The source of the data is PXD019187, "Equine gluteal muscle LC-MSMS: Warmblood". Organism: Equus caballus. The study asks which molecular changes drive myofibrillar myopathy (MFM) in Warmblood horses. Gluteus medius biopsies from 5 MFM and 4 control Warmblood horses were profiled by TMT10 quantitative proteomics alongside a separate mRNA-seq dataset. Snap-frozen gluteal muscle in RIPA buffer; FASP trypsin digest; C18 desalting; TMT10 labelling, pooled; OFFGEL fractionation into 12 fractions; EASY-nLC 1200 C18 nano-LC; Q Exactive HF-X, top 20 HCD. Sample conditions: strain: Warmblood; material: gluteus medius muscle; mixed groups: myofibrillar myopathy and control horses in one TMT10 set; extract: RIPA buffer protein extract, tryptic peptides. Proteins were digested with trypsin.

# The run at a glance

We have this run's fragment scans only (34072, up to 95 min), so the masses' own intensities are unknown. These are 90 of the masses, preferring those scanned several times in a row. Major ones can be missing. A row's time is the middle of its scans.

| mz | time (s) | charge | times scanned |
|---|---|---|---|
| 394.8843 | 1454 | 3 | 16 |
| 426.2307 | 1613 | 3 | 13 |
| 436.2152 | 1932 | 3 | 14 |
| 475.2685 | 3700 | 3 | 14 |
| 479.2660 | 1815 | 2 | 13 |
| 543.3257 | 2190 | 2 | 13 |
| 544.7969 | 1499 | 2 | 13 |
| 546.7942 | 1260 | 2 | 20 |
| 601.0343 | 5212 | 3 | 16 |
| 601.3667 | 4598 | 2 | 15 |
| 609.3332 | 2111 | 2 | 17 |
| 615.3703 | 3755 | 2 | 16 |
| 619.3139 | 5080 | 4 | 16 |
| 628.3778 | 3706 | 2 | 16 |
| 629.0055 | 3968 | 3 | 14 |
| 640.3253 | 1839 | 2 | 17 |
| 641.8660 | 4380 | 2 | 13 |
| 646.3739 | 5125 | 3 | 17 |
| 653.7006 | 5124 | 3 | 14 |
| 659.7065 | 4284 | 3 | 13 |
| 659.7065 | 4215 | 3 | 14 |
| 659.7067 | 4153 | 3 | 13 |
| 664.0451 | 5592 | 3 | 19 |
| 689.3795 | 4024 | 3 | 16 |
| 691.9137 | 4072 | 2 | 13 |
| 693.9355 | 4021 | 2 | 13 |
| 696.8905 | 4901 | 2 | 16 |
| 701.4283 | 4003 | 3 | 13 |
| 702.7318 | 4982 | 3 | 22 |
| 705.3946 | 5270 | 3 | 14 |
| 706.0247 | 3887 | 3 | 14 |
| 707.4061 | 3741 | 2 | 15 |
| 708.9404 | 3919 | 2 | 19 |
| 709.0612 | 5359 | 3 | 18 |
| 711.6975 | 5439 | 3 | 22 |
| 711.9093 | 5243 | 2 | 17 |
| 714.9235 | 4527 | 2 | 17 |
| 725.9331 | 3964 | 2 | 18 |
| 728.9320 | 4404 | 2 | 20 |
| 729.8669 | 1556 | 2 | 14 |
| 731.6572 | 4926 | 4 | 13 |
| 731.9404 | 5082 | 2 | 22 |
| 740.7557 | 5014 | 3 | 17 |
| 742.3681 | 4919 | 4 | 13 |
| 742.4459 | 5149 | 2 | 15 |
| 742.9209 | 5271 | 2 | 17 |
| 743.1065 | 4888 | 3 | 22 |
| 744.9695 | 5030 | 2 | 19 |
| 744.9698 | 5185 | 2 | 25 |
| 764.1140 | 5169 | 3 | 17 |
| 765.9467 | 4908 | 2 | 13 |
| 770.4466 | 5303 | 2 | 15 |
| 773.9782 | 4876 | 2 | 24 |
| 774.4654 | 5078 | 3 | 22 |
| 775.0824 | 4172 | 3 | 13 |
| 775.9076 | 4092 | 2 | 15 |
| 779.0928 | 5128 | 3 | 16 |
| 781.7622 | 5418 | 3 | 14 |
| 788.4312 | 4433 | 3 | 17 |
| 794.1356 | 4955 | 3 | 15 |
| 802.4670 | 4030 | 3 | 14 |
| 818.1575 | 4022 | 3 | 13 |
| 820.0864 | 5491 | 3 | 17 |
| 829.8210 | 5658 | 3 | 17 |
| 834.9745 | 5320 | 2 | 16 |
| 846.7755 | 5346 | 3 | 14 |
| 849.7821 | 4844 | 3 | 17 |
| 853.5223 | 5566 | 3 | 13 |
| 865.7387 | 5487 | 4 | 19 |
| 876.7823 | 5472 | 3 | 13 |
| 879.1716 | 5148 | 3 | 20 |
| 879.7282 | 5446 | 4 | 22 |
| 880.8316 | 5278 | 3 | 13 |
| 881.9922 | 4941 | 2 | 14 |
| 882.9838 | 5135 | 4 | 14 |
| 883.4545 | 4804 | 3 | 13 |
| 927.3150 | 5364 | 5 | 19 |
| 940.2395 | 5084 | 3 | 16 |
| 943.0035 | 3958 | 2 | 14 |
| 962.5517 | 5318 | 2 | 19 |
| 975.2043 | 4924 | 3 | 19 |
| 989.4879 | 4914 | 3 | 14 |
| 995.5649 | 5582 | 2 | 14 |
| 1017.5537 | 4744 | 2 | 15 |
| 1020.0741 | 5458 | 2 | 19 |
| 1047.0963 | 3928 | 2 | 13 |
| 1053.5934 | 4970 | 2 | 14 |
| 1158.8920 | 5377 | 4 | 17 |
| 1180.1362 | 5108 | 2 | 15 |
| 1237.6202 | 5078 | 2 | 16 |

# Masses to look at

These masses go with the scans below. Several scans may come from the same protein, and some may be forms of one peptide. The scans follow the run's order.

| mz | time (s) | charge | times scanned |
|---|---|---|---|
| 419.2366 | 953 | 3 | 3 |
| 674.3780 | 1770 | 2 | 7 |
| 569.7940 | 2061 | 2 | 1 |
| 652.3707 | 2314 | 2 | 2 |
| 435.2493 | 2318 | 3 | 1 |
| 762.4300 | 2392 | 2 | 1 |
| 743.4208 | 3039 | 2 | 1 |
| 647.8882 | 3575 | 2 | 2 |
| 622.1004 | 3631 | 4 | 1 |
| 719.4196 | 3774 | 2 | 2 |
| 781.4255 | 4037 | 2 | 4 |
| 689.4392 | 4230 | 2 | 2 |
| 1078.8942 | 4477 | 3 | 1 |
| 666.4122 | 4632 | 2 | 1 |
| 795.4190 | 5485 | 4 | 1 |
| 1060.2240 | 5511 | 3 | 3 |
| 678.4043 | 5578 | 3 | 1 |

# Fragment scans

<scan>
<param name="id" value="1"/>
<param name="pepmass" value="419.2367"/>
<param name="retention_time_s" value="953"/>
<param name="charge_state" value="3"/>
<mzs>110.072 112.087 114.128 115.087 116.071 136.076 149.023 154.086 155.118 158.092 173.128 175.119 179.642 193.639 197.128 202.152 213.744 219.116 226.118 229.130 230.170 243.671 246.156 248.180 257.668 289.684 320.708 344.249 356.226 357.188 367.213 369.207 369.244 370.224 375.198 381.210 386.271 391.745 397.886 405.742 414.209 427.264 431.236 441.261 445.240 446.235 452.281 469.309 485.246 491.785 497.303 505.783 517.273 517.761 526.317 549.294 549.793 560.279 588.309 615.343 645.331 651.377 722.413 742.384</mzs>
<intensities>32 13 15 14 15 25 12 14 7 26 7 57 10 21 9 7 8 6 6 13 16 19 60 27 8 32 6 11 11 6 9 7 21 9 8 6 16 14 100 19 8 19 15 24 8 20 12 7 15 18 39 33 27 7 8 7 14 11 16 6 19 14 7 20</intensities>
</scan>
Peaks accounted for:
y1	175.12
y2	246.16
y3	375.20
y4	446.24
y5	517.27
y6	588.31
y7	645.33
y8	742.38
b1	386.27
b1++	193.64
b2++	257.67
b5++	370.22
b6++	405.74
b7++	441.26
b8++	505.78
y1-NH3	158.09
y2-NH3	229.13
y3-H2O	357.19
b2-NH3	497.30
b4-NH3	651.38
b5-NH3	722.41
internal QP	226.12
imm(R-NH3)	112.09
whole tag	230.17
Candidates, best first:
1) [+229.1629]-RQPGAAAEAR	confident, 99%
Protein: Transmembrane protein 38B (TMEM38B, F7BD42)

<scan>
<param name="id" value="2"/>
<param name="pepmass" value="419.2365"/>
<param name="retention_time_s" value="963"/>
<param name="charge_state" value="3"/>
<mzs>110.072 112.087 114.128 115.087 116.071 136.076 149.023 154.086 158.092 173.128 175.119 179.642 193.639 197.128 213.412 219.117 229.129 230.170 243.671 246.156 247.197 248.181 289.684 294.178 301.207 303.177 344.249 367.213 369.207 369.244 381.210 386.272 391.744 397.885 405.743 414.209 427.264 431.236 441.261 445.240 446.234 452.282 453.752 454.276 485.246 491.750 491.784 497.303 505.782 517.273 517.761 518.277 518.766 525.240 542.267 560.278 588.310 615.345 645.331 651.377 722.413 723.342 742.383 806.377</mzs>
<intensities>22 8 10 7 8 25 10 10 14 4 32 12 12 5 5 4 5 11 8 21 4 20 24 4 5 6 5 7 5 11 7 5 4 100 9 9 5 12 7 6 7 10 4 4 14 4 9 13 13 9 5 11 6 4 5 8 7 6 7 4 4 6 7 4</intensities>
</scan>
Same precursor as scan 1 and at about the same time. Shared peaks include that scan's b8++, y1, y2, y4, y5, y6, y7 and y8.
Peaks accounted for:
y1	175.12
y2	246.16
y4	446.23
y5	517.27
y6	588.31
y7	645.33
y8	742.38
b1	386.27
b1++	193.64
b6++	405.74
b7++	441.26
b8++	505.78
y1-NH3	158.09
y2-NH3	229.13
b2-NH3	497.30
b4-NH3	651.38
b5-NH3	722.41
imm(R-NH3)	112.09
whole tag	230.17
Candidates, best first:
1) [+229.1629]-RQPGAAAEAR	confident, 99%
Protein: Transmembrane protein 38B (TMEM38B, F7BD42)

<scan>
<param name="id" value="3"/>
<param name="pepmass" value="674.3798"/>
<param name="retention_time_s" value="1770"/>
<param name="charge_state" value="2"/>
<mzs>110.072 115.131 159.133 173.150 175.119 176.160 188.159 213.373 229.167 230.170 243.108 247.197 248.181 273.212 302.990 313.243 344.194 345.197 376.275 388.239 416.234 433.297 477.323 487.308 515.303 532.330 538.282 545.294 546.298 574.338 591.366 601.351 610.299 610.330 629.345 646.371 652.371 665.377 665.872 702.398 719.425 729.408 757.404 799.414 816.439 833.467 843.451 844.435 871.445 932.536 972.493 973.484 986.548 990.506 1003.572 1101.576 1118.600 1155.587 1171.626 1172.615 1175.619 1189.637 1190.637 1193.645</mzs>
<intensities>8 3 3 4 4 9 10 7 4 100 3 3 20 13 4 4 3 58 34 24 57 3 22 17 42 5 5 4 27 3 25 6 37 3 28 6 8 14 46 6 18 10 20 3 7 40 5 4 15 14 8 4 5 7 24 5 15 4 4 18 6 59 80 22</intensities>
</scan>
Peaks accounted for:
y1	376.28
y2	477.32
y3	591.37
y4	719.43
y5	833.47
y6	932.54
y7	1003.57
b1	345.20
b2	416.23
b3	515.30
b4	629.35
b5	757.40
b6	871.45
b7	972.49
y3-NH3	574.34
y4-NH3	702.40
y5-NH3	816.44
y7-NH3	986.55
a2	388.24
a3	487.31
a4	601.35
a5	729.41
a6	843.45
precursor-H2O++	665.38
precursor-NH3++	665.87
internal NQ	243.11
whole tag	230.17
Candidates, best first:
1) [+229.1629]-DAVNQNTK[+229.1629]	confident, 99%
Protein: Eukaryotic elongation factor 2 kinase (EEF2K, F6T489)

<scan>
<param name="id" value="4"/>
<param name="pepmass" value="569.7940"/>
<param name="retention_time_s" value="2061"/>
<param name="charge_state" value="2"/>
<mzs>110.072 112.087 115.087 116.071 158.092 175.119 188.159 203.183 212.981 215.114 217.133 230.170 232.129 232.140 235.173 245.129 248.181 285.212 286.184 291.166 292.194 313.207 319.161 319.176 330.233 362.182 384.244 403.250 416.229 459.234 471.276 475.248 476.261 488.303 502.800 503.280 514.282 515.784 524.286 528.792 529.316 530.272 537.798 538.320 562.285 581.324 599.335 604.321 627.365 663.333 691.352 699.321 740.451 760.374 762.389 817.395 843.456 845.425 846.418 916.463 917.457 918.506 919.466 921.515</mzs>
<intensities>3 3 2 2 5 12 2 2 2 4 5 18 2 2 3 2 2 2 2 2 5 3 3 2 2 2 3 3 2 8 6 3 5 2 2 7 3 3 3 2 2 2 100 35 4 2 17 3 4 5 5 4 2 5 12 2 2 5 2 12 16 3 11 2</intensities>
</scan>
Peaks accounted for:
y1	175.12
y2	232.14
y4	476.26
y5	604.32
y6	691.35
y7	762.39
b4	663.33
y1-NH3	158.09
y2-NH3	215.11
y3-NH3	362.18
y4-NH3	459.23
b2-CH4SO	384.24
b3-CH4SO	471.28
b4-CH4SO	599.34
b6-CH4SO	843.46
precursor-CH4SO++	537.80
imm(R-NH3)	112.09
whole tag	230.17
Candidates, best first:
1) [+229.1629]-M[+15.9949]ASQPFGR	confident, 99%
Protein: Eukaryotic elongation factor 2 kinase (EEF2K, F6T489)

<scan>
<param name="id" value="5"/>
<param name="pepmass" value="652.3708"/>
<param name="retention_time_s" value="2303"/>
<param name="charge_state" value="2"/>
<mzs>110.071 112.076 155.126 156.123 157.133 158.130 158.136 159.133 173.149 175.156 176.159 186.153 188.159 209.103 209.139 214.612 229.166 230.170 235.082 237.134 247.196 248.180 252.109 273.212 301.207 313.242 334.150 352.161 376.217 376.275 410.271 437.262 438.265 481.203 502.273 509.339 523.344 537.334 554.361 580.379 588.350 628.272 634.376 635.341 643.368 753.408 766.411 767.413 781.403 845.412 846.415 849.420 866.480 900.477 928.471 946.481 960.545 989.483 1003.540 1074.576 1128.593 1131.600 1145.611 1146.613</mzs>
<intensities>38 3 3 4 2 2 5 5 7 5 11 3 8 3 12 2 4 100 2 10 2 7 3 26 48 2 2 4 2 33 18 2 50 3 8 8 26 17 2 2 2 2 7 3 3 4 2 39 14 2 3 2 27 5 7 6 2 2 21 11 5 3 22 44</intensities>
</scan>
Peaks accounted for:
y1	376.28
y2	523.34
y4	767.41
y5	866.48
y6	1003.54
y6++	502.27
b1	301.21
b2	438.27
b3	537.33
b5	781.40
b6	928.47
y3-H2O	634.38
a1	273.21
a2	410.27
a3	509.34
a5	753.41
a6	900.48
precursor-H2O++	643.37
internal HV-CO	209.14
internal HV	237.13
internal HVD	352.16
internal HVDE	481.20
imm(H)	110.07
whole tag	230.17
Candidates, best first:
1) [+229.1629]-AHVDEFK[+229.1629]	confident, 99%
Protein: UTP--glucose-1-phosphate uridylyltransferase (UGP2, A0A3Q2I375)

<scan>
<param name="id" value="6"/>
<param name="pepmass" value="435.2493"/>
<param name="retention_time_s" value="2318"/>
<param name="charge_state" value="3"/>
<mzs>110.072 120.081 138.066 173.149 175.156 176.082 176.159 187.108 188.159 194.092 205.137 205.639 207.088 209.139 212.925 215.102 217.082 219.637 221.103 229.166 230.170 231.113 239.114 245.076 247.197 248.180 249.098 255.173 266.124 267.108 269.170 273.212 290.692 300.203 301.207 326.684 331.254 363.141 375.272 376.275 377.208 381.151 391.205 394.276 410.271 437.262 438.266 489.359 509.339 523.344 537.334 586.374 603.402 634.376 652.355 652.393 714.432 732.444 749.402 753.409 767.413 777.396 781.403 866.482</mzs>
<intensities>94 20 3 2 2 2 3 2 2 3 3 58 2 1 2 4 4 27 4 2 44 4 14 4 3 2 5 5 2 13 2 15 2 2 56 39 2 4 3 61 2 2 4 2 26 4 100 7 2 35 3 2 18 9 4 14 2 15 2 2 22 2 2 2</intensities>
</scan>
The same neutral mass as scan 5, at another charge and at about the same time. Shared peaks include scan 5's b1, b2, b3, b5, y1, y2, y4 and y5.
Peaks accounted for:
y1	376.28
y2	523.34
y4	767.41
y5	866.48
b1	301.21
b2	438.27
b2++	219.64
b3	537.33
b3++	269.17
b4	652.36
b4++	326.68
b5	781.40
b5++	391.21
y3-H2O	634.38
y4-H2O	749.40
a1	273.21
a2	410.27
a3	509.34
a5	753.41
internal VD-CO	187.11
internal VD	215.10
internal DE-CO	217.08
internal DE	245.08
imm(H)	110.07
imm(F)	120.08
whole tag	230.17
Candidates, best first:
1) [+229.1629]-AHVDEFK[+229.1629]	confident, 99%
Protein: UTP--glucose-1-phosphate uridylyltransferase (UGP2, A0A3Q2I375)

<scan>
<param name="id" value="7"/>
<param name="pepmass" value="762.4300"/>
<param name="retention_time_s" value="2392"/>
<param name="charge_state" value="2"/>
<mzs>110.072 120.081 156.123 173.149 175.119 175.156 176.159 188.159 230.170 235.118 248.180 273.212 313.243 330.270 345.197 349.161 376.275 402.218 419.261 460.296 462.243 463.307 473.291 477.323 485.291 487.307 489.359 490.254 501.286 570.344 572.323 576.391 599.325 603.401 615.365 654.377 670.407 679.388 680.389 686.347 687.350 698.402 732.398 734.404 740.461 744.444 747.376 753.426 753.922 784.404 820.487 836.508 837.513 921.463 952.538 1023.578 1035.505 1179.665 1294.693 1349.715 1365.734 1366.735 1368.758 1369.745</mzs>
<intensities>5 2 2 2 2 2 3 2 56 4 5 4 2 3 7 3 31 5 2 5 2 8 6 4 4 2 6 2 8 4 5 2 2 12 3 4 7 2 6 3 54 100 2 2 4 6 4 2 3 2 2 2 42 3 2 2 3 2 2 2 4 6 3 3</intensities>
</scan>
Peaks accounted for:
y1	376.28
y2	489.36
y3	603.40
y4	740.46
y5	837.51
y5++	419.26
y6	952.54
y7	1023.58
y9	1179.67
b1	345.20
b2	402.22
b3	501.29
b4	572.32
b5	687.35
b6	784.40
b7	921.46
b8	1035.51
y5-NH3	820.49
a3	473.29
precursor-H2O++	753.43
precursor-NH3++	753.92
internal PH	235.12
internal PHN	349.16
internal PHNL	462.24
imm(H)	110.07
whole tag	230.17
Candidates, best first:
1) [+229.1629]-DGVADPHNLK[+229.1629]	confident, 99%
Protein: Fumarylacetoacetate hydrolase domain containing 2A (FAHD2A, A0A5F5PJB5)

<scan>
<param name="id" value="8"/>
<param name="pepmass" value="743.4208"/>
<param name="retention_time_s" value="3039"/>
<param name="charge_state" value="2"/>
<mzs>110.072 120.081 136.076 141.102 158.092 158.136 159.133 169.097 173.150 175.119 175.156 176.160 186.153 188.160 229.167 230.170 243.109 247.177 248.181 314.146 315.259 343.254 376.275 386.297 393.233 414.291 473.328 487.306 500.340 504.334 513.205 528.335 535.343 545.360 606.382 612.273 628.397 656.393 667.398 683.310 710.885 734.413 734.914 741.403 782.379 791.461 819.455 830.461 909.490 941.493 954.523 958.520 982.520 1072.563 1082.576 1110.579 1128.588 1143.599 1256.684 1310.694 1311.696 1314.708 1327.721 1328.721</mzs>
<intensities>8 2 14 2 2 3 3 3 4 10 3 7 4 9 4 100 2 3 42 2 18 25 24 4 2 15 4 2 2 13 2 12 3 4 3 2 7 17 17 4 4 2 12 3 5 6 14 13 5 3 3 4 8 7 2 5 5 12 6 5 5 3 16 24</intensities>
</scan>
Peaks accounted for:
y1	376.28
y2	504.33
y3	667.40
y4	830.46
y5	958.52
y6	1072.56
y7	1143.60
b1	343.25
b2	414.29
b3	528.34
b4	656.39
b5	819.46
b6	982.52
b7	1110.58
y2-NH3	487.31
y5-NH3	941.49
a1	315.26
a2	386.30
a3	500.34
a4	628.40
a5	791.46
a6	954.52
a7	1082.58
precursor-NH3++	734.91
internal NQ	243.11
internal ANQ	314.15
imm(Y)	136.08
whole tag	230.17
Candidates, best first:
1) [+229.1629]-LANQYYQK[+229.1629]	confident, 99%
Protein: Eukaryotic elongation factor 2 kinase (EEF2K, F6T489)

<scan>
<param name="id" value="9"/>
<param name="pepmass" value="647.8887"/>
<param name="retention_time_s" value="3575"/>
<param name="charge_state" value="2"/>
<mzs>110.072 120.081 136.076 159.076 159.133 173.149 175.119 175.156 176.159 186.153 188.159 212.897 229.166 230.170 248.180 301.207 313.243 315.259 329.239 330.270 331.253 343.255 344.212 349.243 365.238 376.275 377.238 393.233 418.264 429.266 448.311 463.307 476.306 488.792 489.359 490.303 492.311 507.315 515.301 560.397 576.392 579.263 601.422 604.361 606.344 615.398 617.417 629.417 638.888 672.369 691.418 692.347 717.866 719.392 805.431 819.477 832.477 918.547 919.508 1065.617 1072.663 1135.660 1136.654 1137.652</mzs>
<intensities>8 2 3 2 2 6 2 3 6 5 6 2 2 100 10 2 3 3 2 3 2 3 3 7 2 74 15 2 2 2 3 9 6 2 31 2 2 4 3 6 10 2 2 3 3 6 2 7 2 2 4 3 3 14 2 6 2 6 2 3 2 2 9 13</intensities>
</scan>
Peaks accounted for:
y1	376.28
y2	463.31
y3	576.39
y4	691.42
y5	819.48
y6	918.55
b1	377.24
b2	476.31
b3	604.36
b4	719.39
b5	832.48
b6	919.51
a1	349.24
a2	448.31
precursor-H2O++	638.89
imm(F)	120.08
whole tag	230.17
Candidates, best first:
1) [+229.1629]-FVQDLSK[+229.1629]	confident, 99%
Protein: UTP--glucose-1-phosphate uridylyltransferase (UGP2, A0A3Q2I375)

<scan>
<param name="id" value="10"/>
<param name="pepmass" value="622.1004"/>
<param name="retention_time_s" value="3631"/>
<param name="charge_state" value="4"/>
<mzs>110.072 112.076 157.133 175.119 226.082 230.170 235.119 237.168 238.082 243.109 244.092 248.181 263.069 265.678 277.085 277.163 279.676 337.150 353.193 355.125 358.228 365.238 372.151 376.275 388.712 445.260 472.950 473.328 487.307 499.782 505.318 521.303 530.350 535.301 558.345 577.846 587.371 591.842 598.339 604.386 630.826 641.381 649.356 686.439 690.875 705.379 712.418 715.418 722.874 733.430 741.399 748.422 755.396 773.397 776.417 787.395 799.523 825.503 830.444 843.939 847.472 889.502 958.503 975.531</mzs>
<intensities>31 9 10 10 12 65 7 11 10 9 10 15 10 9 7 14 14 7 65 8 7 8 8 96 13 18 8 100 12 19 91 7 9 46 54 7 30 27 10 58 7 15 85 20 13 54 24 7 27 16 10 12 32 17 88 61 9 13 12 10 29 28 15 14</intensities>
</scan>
Peaks accounted for:
y1	376.28
y2	473.33
y2++	237.17
y3	587.37
y4	686.44
y5	799.52
b6++	499.78
b7++	535.30
b8++	591.84
b9++	649.36
b10++	722.87
b11++	787.40
b12++	843.94
internal EQN	372.15
whole tag	230.17
Candidates, best first:
1) [+229.1629]-RLQEQNAIDM[+15.9949]EIIVNPK[+229.1629]	confident, 99%
Protein: UTP--glucose-1-phosphate uridylyltransferase (UGP2, A0A3Q2I375)
Probable co-eluting peptide: [+229.1629]-QSIM[+15.9949]AIQNEVEK[+229.1629] (3+), giving b2 445.26, y2 505.32, b3 558.35, y3 604.39, b4 705.38, y4 733.43, b5 776.42, y5 847.47, b6 889.50, y6 975.53

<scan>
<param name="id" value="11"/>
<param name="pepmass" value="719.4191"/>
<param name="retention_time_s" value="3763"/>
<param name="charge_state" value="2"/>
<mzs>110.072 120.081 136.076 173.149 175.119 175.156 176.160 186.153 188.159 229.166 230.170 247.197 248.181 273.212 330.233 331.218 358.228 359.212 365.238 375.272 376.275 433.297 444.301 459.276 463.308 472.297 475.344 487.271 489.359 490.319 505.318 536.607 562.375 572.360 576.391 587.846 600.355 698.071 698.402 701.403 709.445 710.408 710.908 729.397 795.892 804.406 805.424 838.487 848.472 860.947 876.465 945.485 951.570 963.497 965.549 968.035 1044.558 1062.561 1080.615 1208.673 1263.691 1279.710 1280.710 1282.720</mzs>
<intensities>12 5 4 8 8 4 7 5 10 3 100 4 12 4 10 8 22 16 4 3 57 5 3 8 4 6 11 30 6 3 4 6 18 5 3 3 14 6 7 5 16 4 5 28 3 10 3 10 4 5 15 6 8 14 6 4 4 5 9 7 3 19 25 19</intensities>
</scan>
Peaks accounted for:
y1	376.28
y2	475.34
y3	562.38
y4	709.45
y5	838.49
y6	951.57
y7	1080.62
b1	358.23
b2	487.27
b3	600.36
b4	729.40
b5	876.47
b6	963.50
b7	1062.56
b6-H2O	945.49
b7-H2O	1044.56
a1	330.23
a2	459.28
a3	572.36
a4	701.40
a5	848.47
precursor-H2O++	710.41
precursor-NH3++	710.91
imm(F)	120.08
whole tag	230.17
Candidates, best first:
1) [+229.1629]-QELEFSVK[+229.1629]	confident, 99%
Protein: UTP--glucose-1-phosphate uridylyltransferase (UGP2, A0A3Q2I375)

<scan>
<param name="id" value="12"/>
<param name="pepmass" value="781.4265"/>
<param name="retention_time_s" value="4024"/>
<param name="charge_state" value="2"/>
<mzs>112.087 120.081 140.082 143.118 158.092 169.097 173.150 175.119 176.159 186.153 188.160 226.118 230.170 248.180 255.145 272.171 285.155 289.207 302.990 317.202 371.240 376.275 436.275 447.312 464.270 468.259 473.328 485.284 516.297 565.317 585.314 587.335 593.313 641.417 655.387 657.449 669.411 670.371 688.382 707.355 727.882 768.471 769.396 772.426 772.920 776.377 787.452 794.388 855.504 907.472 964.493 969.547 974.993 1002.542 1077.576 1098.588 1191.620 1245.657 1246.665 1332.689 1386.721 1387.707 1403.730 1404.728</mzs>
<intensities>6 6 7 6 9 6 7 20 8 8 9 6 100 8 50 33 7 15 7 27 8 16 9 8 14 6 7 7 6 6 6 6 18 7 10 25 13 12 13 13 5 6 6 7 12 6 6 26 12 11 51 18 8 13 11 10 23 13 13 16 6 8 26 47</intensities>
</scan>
Peaks accounted for:
y1	175.12
y2	272.17
y3	371.24
y4	485.28
y6	655.39
y7	768.47
y8	855.50
y9	969.55
y10	1098.59
y11	1245.66
b1	317.20
b2	464.27
b3	593.31
b4	707.36
b5	794.39
b6	907.47
b7	964.49
b8	1077.58
b9	1191.62
y1-NH3	158.09
y2-NH3	255.15
y4-NH3	468.26
b5-H2O	776.38
a1	289.21
a2	436.28
a3	565.32
precursor-H2O++	772.43
precursor-NH3++	772.92
internal GIN	285.16
imm(R-NH3)	112.09
imm(F)	120.08
whole tag	230.17
y11 M+1	1246.67
Candidates, best first:
1) [+229.1629]-SFENSLGINVPR	confident, 99%
Protein: UTP--glucose-1-phosphate uridylyltransferase (UGP2, A0A3Q2I375)

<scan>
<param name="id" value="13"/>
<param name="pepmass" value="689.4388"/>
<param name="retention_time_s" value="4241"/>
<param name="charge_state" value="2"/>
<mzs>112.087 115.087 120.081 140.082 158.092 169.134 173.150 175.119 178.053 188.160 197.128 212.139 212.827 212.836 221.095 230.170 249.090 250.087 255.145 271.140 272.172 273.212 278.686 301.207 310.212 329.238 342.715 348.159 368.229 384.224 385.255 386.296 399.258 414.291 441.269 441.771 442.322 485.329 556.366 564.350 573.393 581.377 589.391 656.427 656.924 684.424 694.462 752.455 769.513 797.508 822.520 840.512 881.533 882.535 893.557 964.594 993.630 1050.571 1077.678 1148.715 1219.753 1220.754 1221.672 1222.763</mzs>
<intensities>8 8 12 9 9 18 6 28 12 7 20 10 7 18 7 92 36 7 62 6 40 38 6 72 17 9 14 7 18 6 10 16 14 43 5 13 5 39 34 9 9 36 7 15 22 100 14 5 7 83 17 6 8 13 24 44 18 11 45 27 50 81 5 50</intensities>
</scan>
Peaks accounted for:
y1	175.12
y2	272.17
y3	385.26
y5	581.38
y6	694.46
y7	822.52
y8	893.56
y9	964.59
y10	1077.68
b1	301.21
b2	414.29
b3	485.33
b4	556.37
b5	684.42
b6	797.51
b8	993.63
y1-NH3	158.09
y2-NH3	255.15
y3-NH3	368.23
y5-NH3	564.35
a1	273.21
a2	386.30
a5	656.43
a6	769.51
internal PV-CO	169.13
internal PV	197.13
internal AAQ	271.14
internal LPV	310.21
internal LAAQ	384.22
imm(R-NH3)	112.09
whole tag	230.17
Candidates, best first:
1) [+229.1629]-ALAAQLPVLPR	confident, 99%
Protein: Fumarylacetoacetate hydrolase domain containing 2A (FAHD2A, A0A5F5PJB5)

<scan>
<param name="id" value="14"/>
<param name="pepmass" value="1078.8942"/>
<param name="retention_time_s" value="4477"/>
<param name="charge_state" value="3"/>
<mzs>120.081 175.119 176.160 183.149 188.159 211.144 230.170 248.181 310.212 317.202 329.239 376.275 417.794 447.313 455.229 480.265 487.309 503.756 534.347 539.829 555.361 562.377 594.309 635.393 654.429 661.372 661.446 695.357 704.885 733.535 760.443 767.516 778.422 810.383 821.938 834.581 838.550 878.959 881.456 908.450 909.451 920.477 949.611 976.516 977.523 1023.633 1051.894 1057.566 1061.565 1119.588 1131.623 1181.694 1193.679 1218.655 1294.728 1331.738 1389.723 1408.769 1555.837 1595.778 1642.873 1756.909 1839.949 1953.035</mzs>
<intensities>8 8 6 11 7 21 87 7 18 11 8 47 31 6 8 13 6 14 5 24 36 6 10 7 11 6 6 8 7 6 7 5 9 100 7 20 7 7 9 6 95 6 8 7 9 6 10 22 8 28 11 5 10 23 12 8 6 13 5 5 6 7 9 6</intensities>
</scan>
Peaks accounted for:
y1	376.28
y2	733.54
y3	834.58
y3++	417.79
y4	949.61
y5++	539.83
y6	1193.68
y7	1294.73
y8	1408.77
y8++	704.89
y9	1555.84
y9++	778.42
y10	1642.87
y10++	821.94
y11	1756.91
y11++	878.96
b1	317.20
b2	480.27
b3	594.31
b4	695.36
b5	810.38
b6	909.45
b8	1119.59
b9	1218.66
b10	1331.74
y12-CH4SO	1839.95
y13-CH4SO	1953.04
a6	881.46
precursor-CH4SO+++	1057.57
internal PL-CO	183.15
internal PL	211.14
internal VPL	310.21
imm(F)	120.08
whole tag	230.17
Candidates, best first:
1) [+229.1629]-SYNTDVPLVLM[+15.9949]NSFNTDEDTK[+229.1629]K[+229.1629]	confident, 99%
Protein: UTP--glucose-1-phosphate uridylyltransferase (UGP2, A0A3Q2I375)

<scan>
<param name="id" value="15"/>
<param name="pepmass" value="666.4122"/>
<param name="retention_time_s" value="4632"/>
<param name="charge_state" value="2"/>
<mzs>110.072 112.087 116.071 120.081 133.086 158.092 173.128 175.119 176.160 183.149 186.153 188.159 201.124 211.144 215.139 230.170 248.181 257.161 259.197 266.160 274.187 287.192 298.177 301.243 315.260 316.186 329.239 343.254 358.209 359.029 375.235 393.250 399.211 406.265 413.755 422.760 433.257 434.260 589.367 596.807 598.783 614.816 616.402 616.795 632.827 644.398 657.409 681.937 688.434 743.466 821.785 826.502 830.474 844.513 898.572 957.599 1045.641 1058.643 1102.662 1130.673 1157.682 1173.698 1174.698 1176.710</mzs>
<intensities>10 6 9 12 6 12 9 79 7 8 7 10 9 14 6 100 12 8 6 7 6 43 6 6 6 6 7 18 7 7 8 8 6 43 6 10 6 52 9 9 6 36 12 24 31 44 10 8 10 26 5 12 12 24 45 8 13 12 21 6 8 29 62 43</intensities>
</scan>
Peaks accounted for:
y1	175.12
y2	274.19
y3	375.24
y5	589.37
y6	688.43
y8	898.57
y9	1045.64
b1	287.19
b2	434.26
b4	644.40
b5	743.47
b6	844.51
b7	957.60
b8	1058.64
y1-NH3	158.09
y2-NH3	257.16
y3-NH3	358.21
b6-H2O	826.50
a1	259.20
a2	406.27
a4	616.40
precursor-H2O++	657.41
internal VT-CO	173.13
internal PL-CO	183.15
internal VT	201.12
internal PL	211.14
internal TI	215.14
internal TIT-H2O	298.18
internal TIT	316.19
imm(R-NH3)	112.09
imm(F)	120.08
whole tag	230.17
Candidates, best first:
1) [+229.1629]-GFPLVTITVR	confident, 99%
Protein: Endoplasmic reticulum aminopeptidase 1 (ERAP1, A0A9L0QXU6)

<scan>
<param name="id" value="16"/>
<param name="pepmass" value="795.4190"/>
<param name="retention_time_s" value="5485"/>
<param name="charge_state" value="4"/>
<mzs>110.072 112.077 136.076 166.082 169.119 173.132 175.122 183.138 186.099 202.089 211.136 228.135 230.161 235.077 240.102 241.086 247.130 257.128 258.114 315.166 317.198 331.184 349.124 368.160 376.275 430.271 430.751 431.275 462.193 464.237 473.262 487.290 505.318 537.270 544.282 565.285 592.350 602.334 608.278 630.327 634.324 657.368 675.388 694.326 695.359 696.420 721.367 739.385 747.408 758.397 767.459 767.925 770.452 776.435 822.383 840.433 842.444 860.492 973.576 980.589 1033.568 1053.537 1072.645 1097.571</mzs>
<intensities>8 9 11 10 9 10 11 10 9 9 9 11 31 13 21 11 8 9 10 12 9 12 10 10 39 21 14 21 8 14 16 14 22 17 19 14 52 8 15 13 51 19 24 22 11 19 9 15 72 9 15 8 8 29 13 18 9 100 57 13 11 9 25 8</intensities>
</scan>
Peaks accounted for:
y1	376.28
y2	505.32
y3	592.35
y4	739.39
y5	840.43
y8	1097.57
b4	634.32
b5	747.41
b6	860.49
b7	973.58
b8	1072.65
y4-CH4SO	675.39
y5-CH4SO	776.44
y8-CH4SO	1033.57
internal NL	228.14
internal M[+15.9949]S	235.08
internal SNL	315.17
imm(Y)	136.08
Candidates, best first:
1) [+229.1629]-TTSDLLLVM[+15.9949]SNLYSLNAGSLTM[+15.9949]SEK[+229.1629]	probable, 90%
Protein: UTP--glucose-1-phosphate uridylyltransferase (UGP2, A0A3Q2I375)

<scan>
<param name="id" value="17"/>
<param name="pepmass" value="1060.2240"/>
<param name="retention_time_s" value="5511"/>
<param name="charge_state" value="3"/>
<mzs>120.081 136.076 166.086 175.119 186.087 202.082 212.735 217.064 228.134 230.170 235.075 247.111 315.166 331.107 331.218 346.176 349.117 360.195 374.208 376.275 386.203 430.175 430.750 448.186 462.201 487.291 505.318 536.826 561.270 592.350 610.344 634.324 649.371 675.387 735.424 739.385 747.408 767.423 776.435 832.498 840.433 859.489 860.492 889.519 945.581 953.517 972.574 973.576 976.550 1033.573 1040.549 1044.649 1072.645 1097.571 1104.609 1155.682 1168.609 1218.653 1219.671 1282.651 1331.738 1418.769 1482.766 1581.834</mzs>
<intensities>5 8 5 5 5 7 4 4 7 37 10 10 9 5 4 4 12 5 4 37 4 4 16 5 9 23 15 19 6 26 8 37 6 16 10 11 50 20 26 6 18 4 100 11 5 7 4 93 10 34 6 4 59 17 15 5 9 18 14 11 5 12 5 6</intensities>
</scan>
The same neutral mass as scan 16, at another charge and at about the same time. The peaks in common include that scan's b7, b8, y1, y2, y3, y4, y5 and y8.
Peaks accounted for:
y1	376.28
y2	505.32
y3	592.35
y4	739.39
y5	840.43
y6	953.52
y7	1040.55
y8	1097.57
y9	1168.61
y10	1282.65
y12	1482.77
b1	331.22
b4	634.32
b5	747.41
b6	860.49
b7	973.58
b8	1072.65
b9	1219.67
y4-CH4SO	675.39
y5-CH4SO	776.44
y6-CH4SO	889.52
y7-CH4SO	976.55
y8-CH4SO	1033.57
y9-CH4SO	1104.61
y10-CH4SO	1218.65
y11-CH4SO	1331.74
y12-CH4SO	1418.77
y13-CH4SO	1581.83
b9-CH4SO	1155.68
a6	832.50
a7	945.58
a8	1044.65
internal NA	186.09
internal SN	202.08
internal M[+15.9949]S-H2O	217.06
internal NL	228.13
internal M[+15.9949]S	235.08
internal VM[+15.9949]	247.11
internal SNL	315.17
internal M[+15.9949]SN-H2O	331.11
internal M[+15.9949]SN	349.12
internal LVM[+15.9949]	360.20
internal SLNA	386.20
internal VM[+15.9949]SN	448.19
internal M[+15.9949]SNL	462.20
imm(Y)	136.08
whole tag	230.17
Candidates, best first:
1) [+229.1629]-TTSDLLLVM[+15.9949]SNLYSLNAGSLTM[+15.9949]SEK[+229.1629]	confident, 99%
Protein: UTP--glucose-1-phosphate uridylyltransferase (UGP2, A0A3Q2I375)

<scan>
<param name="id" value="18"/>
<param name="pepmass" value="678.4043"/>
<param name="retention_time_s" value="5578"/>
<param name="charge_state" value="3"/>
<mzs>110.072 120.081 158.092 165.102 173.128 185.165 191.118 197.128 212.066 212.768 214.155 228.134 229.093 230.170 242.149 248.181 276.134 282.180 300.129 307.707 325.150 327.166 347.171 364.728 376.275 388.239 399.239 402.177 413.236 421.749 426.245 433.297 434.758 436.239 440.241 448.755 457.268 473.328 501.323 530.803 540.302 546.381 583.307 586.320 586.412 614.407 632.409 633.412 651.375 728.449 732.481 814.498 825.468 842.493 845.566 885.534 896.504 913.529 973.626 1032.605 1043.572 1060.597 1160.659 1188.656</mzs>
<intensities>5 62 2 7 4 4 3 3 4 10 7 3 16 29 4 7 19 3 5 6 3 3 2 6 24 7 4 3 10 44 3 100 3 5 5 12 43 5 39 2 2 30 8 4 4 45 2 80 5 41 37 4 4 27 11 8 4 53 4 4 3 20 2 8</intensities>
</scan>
Peaks accounted for:
y1	376.28
y2	433.30
y3	546.38
y4	633.41
y5	732.48
y6	845.57
y7	973.63
b2	388.24
b3	501.32
b4	614.41
b5	728.45
b6	842.49
b7	913.53
b8	1060.60
b9	1188.66
b6-NH3	825.47
b7-NH3	896.50
b8-NH3	1043.57
a3	473.33
a4	586.41
a6	814.50
a7	885.53
a8	1032.61
a9	1160.66
internal QL-CO	214.16
internal IN	228.13
internal NN	229.09
internal QL	242.15
internal FQ	276.13
internal NNA	300.13
internal AFQ	347.17
imm(F)	120.08
whole tag	230.17
Candidates, best first:
1) [+229.1629]-ASLINNAFQLVSIGK[+229.1629]	confident, 99%
Protein: Endoplasmic reticulum aminopeptidase 1 (ERAP1, A0A9L0QXU6)

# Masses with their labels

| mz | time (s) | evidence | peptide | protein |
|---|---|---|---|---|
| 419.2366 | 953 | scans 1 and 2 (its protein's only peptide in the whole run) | [+229.1629]-RQPGAAAEAR | TMEM38B (rests on one peptide) |
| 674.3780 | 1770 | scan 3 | [+229.1629]-DAVNQNTK[+229.1629] | EEF2K |
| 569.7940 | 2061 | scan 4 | [+229.1629]-M[+15.9949]ASQPFGR | EEF2K |
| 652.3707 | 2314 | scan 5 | [+229.1629]-AHVDEFK[+229.1629] | UGP2 |
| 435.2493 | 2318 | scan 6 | [+229.1629]-AHVDEFK[+229.1629] | UGP2 |
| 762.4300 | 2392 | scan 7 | [+229.1629]-DGVADPHNLK[+229.1629] | FAHD2A |
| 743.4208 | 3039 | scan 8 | [+229.1629]-LANQYYQK[+229.1629] | EEF2K |
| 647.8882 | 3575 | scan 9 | [+229.1629]-FVQDLSK[+229.1629] | UGP2 |
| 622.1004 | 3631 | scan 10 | [+229.1629]-RLQEQNAIDM[+15.9949]EIIVNPK[+229.1629] | UGP2 |
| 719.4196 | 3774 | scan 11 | [+229.1629]-QELEFSVK[+229.1629] | UGP2 |
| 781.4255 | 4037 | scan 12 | [+229.1629]-SFENSLGINVPR | UGP2 |
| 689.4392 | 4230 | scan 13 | [+229.1629]-ALAAQLPVLPR | FAHD2A |
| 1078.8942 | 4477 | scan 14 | [+229.1629]-SYNTDVPLVLM[+15.9949]NSFNTDEDTK[+229.1629]K[+229.1629] | UGP2 |
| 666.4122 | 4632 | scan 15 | [+229.1629]-GFPLVTITVR | ERAP1 |
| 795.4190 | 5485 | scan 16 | [+229.1629]-TTSDLLLVM[+15.9949]SNLYSLNAGSLTM[+15.9949]SEK[+229.1629] | UGP2 |
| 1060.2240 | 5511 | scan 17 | [+229.1629]-TTSDLLLVM[+15.9949]SNLYSLNAGSLTM[+15.9949]SEK[+229.1629] | UGP2 |
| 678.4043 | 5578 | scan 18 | [+229.1629]-ASLINNAFQLVSIGK[+229.1629] | ERAP1 |

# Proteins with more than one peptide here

- Scans 3, 4 and 8: 3 peptides of Eukaryotic elongation factor 2 kinase (EEF2K, F6T489). These scans cover residues 133-140, 334-341 and 712-719 of its 729 residues.
- Scans 5, 6, 9, 10, 11, 12, 14, 16 and 17: 7 peptides of UTP--glucose-1-phosphate uridylyltransferase (UGP2, A0A3Q2I375). These scans cover residues 4-10, 26-33, 152-173, 313-319, 341-357, 378-389 and 397-421 of its 508 residues.
- Scans 7 and 13: 2 peptides of Fumarylacetoacetate hydrolase domain containing 2A (FAHD2A, A0A5F5PJB5). These scans cover residues 82-92 and 224-233 of its 337 residues.
- Scans 15 and 18: 2 peptides of Endoplasmic reticulum aminopeptidase 1 (ERAP1, A0A9L0QXU6). These scans cover residues 622-631 and 730-744 of its 1034 residues.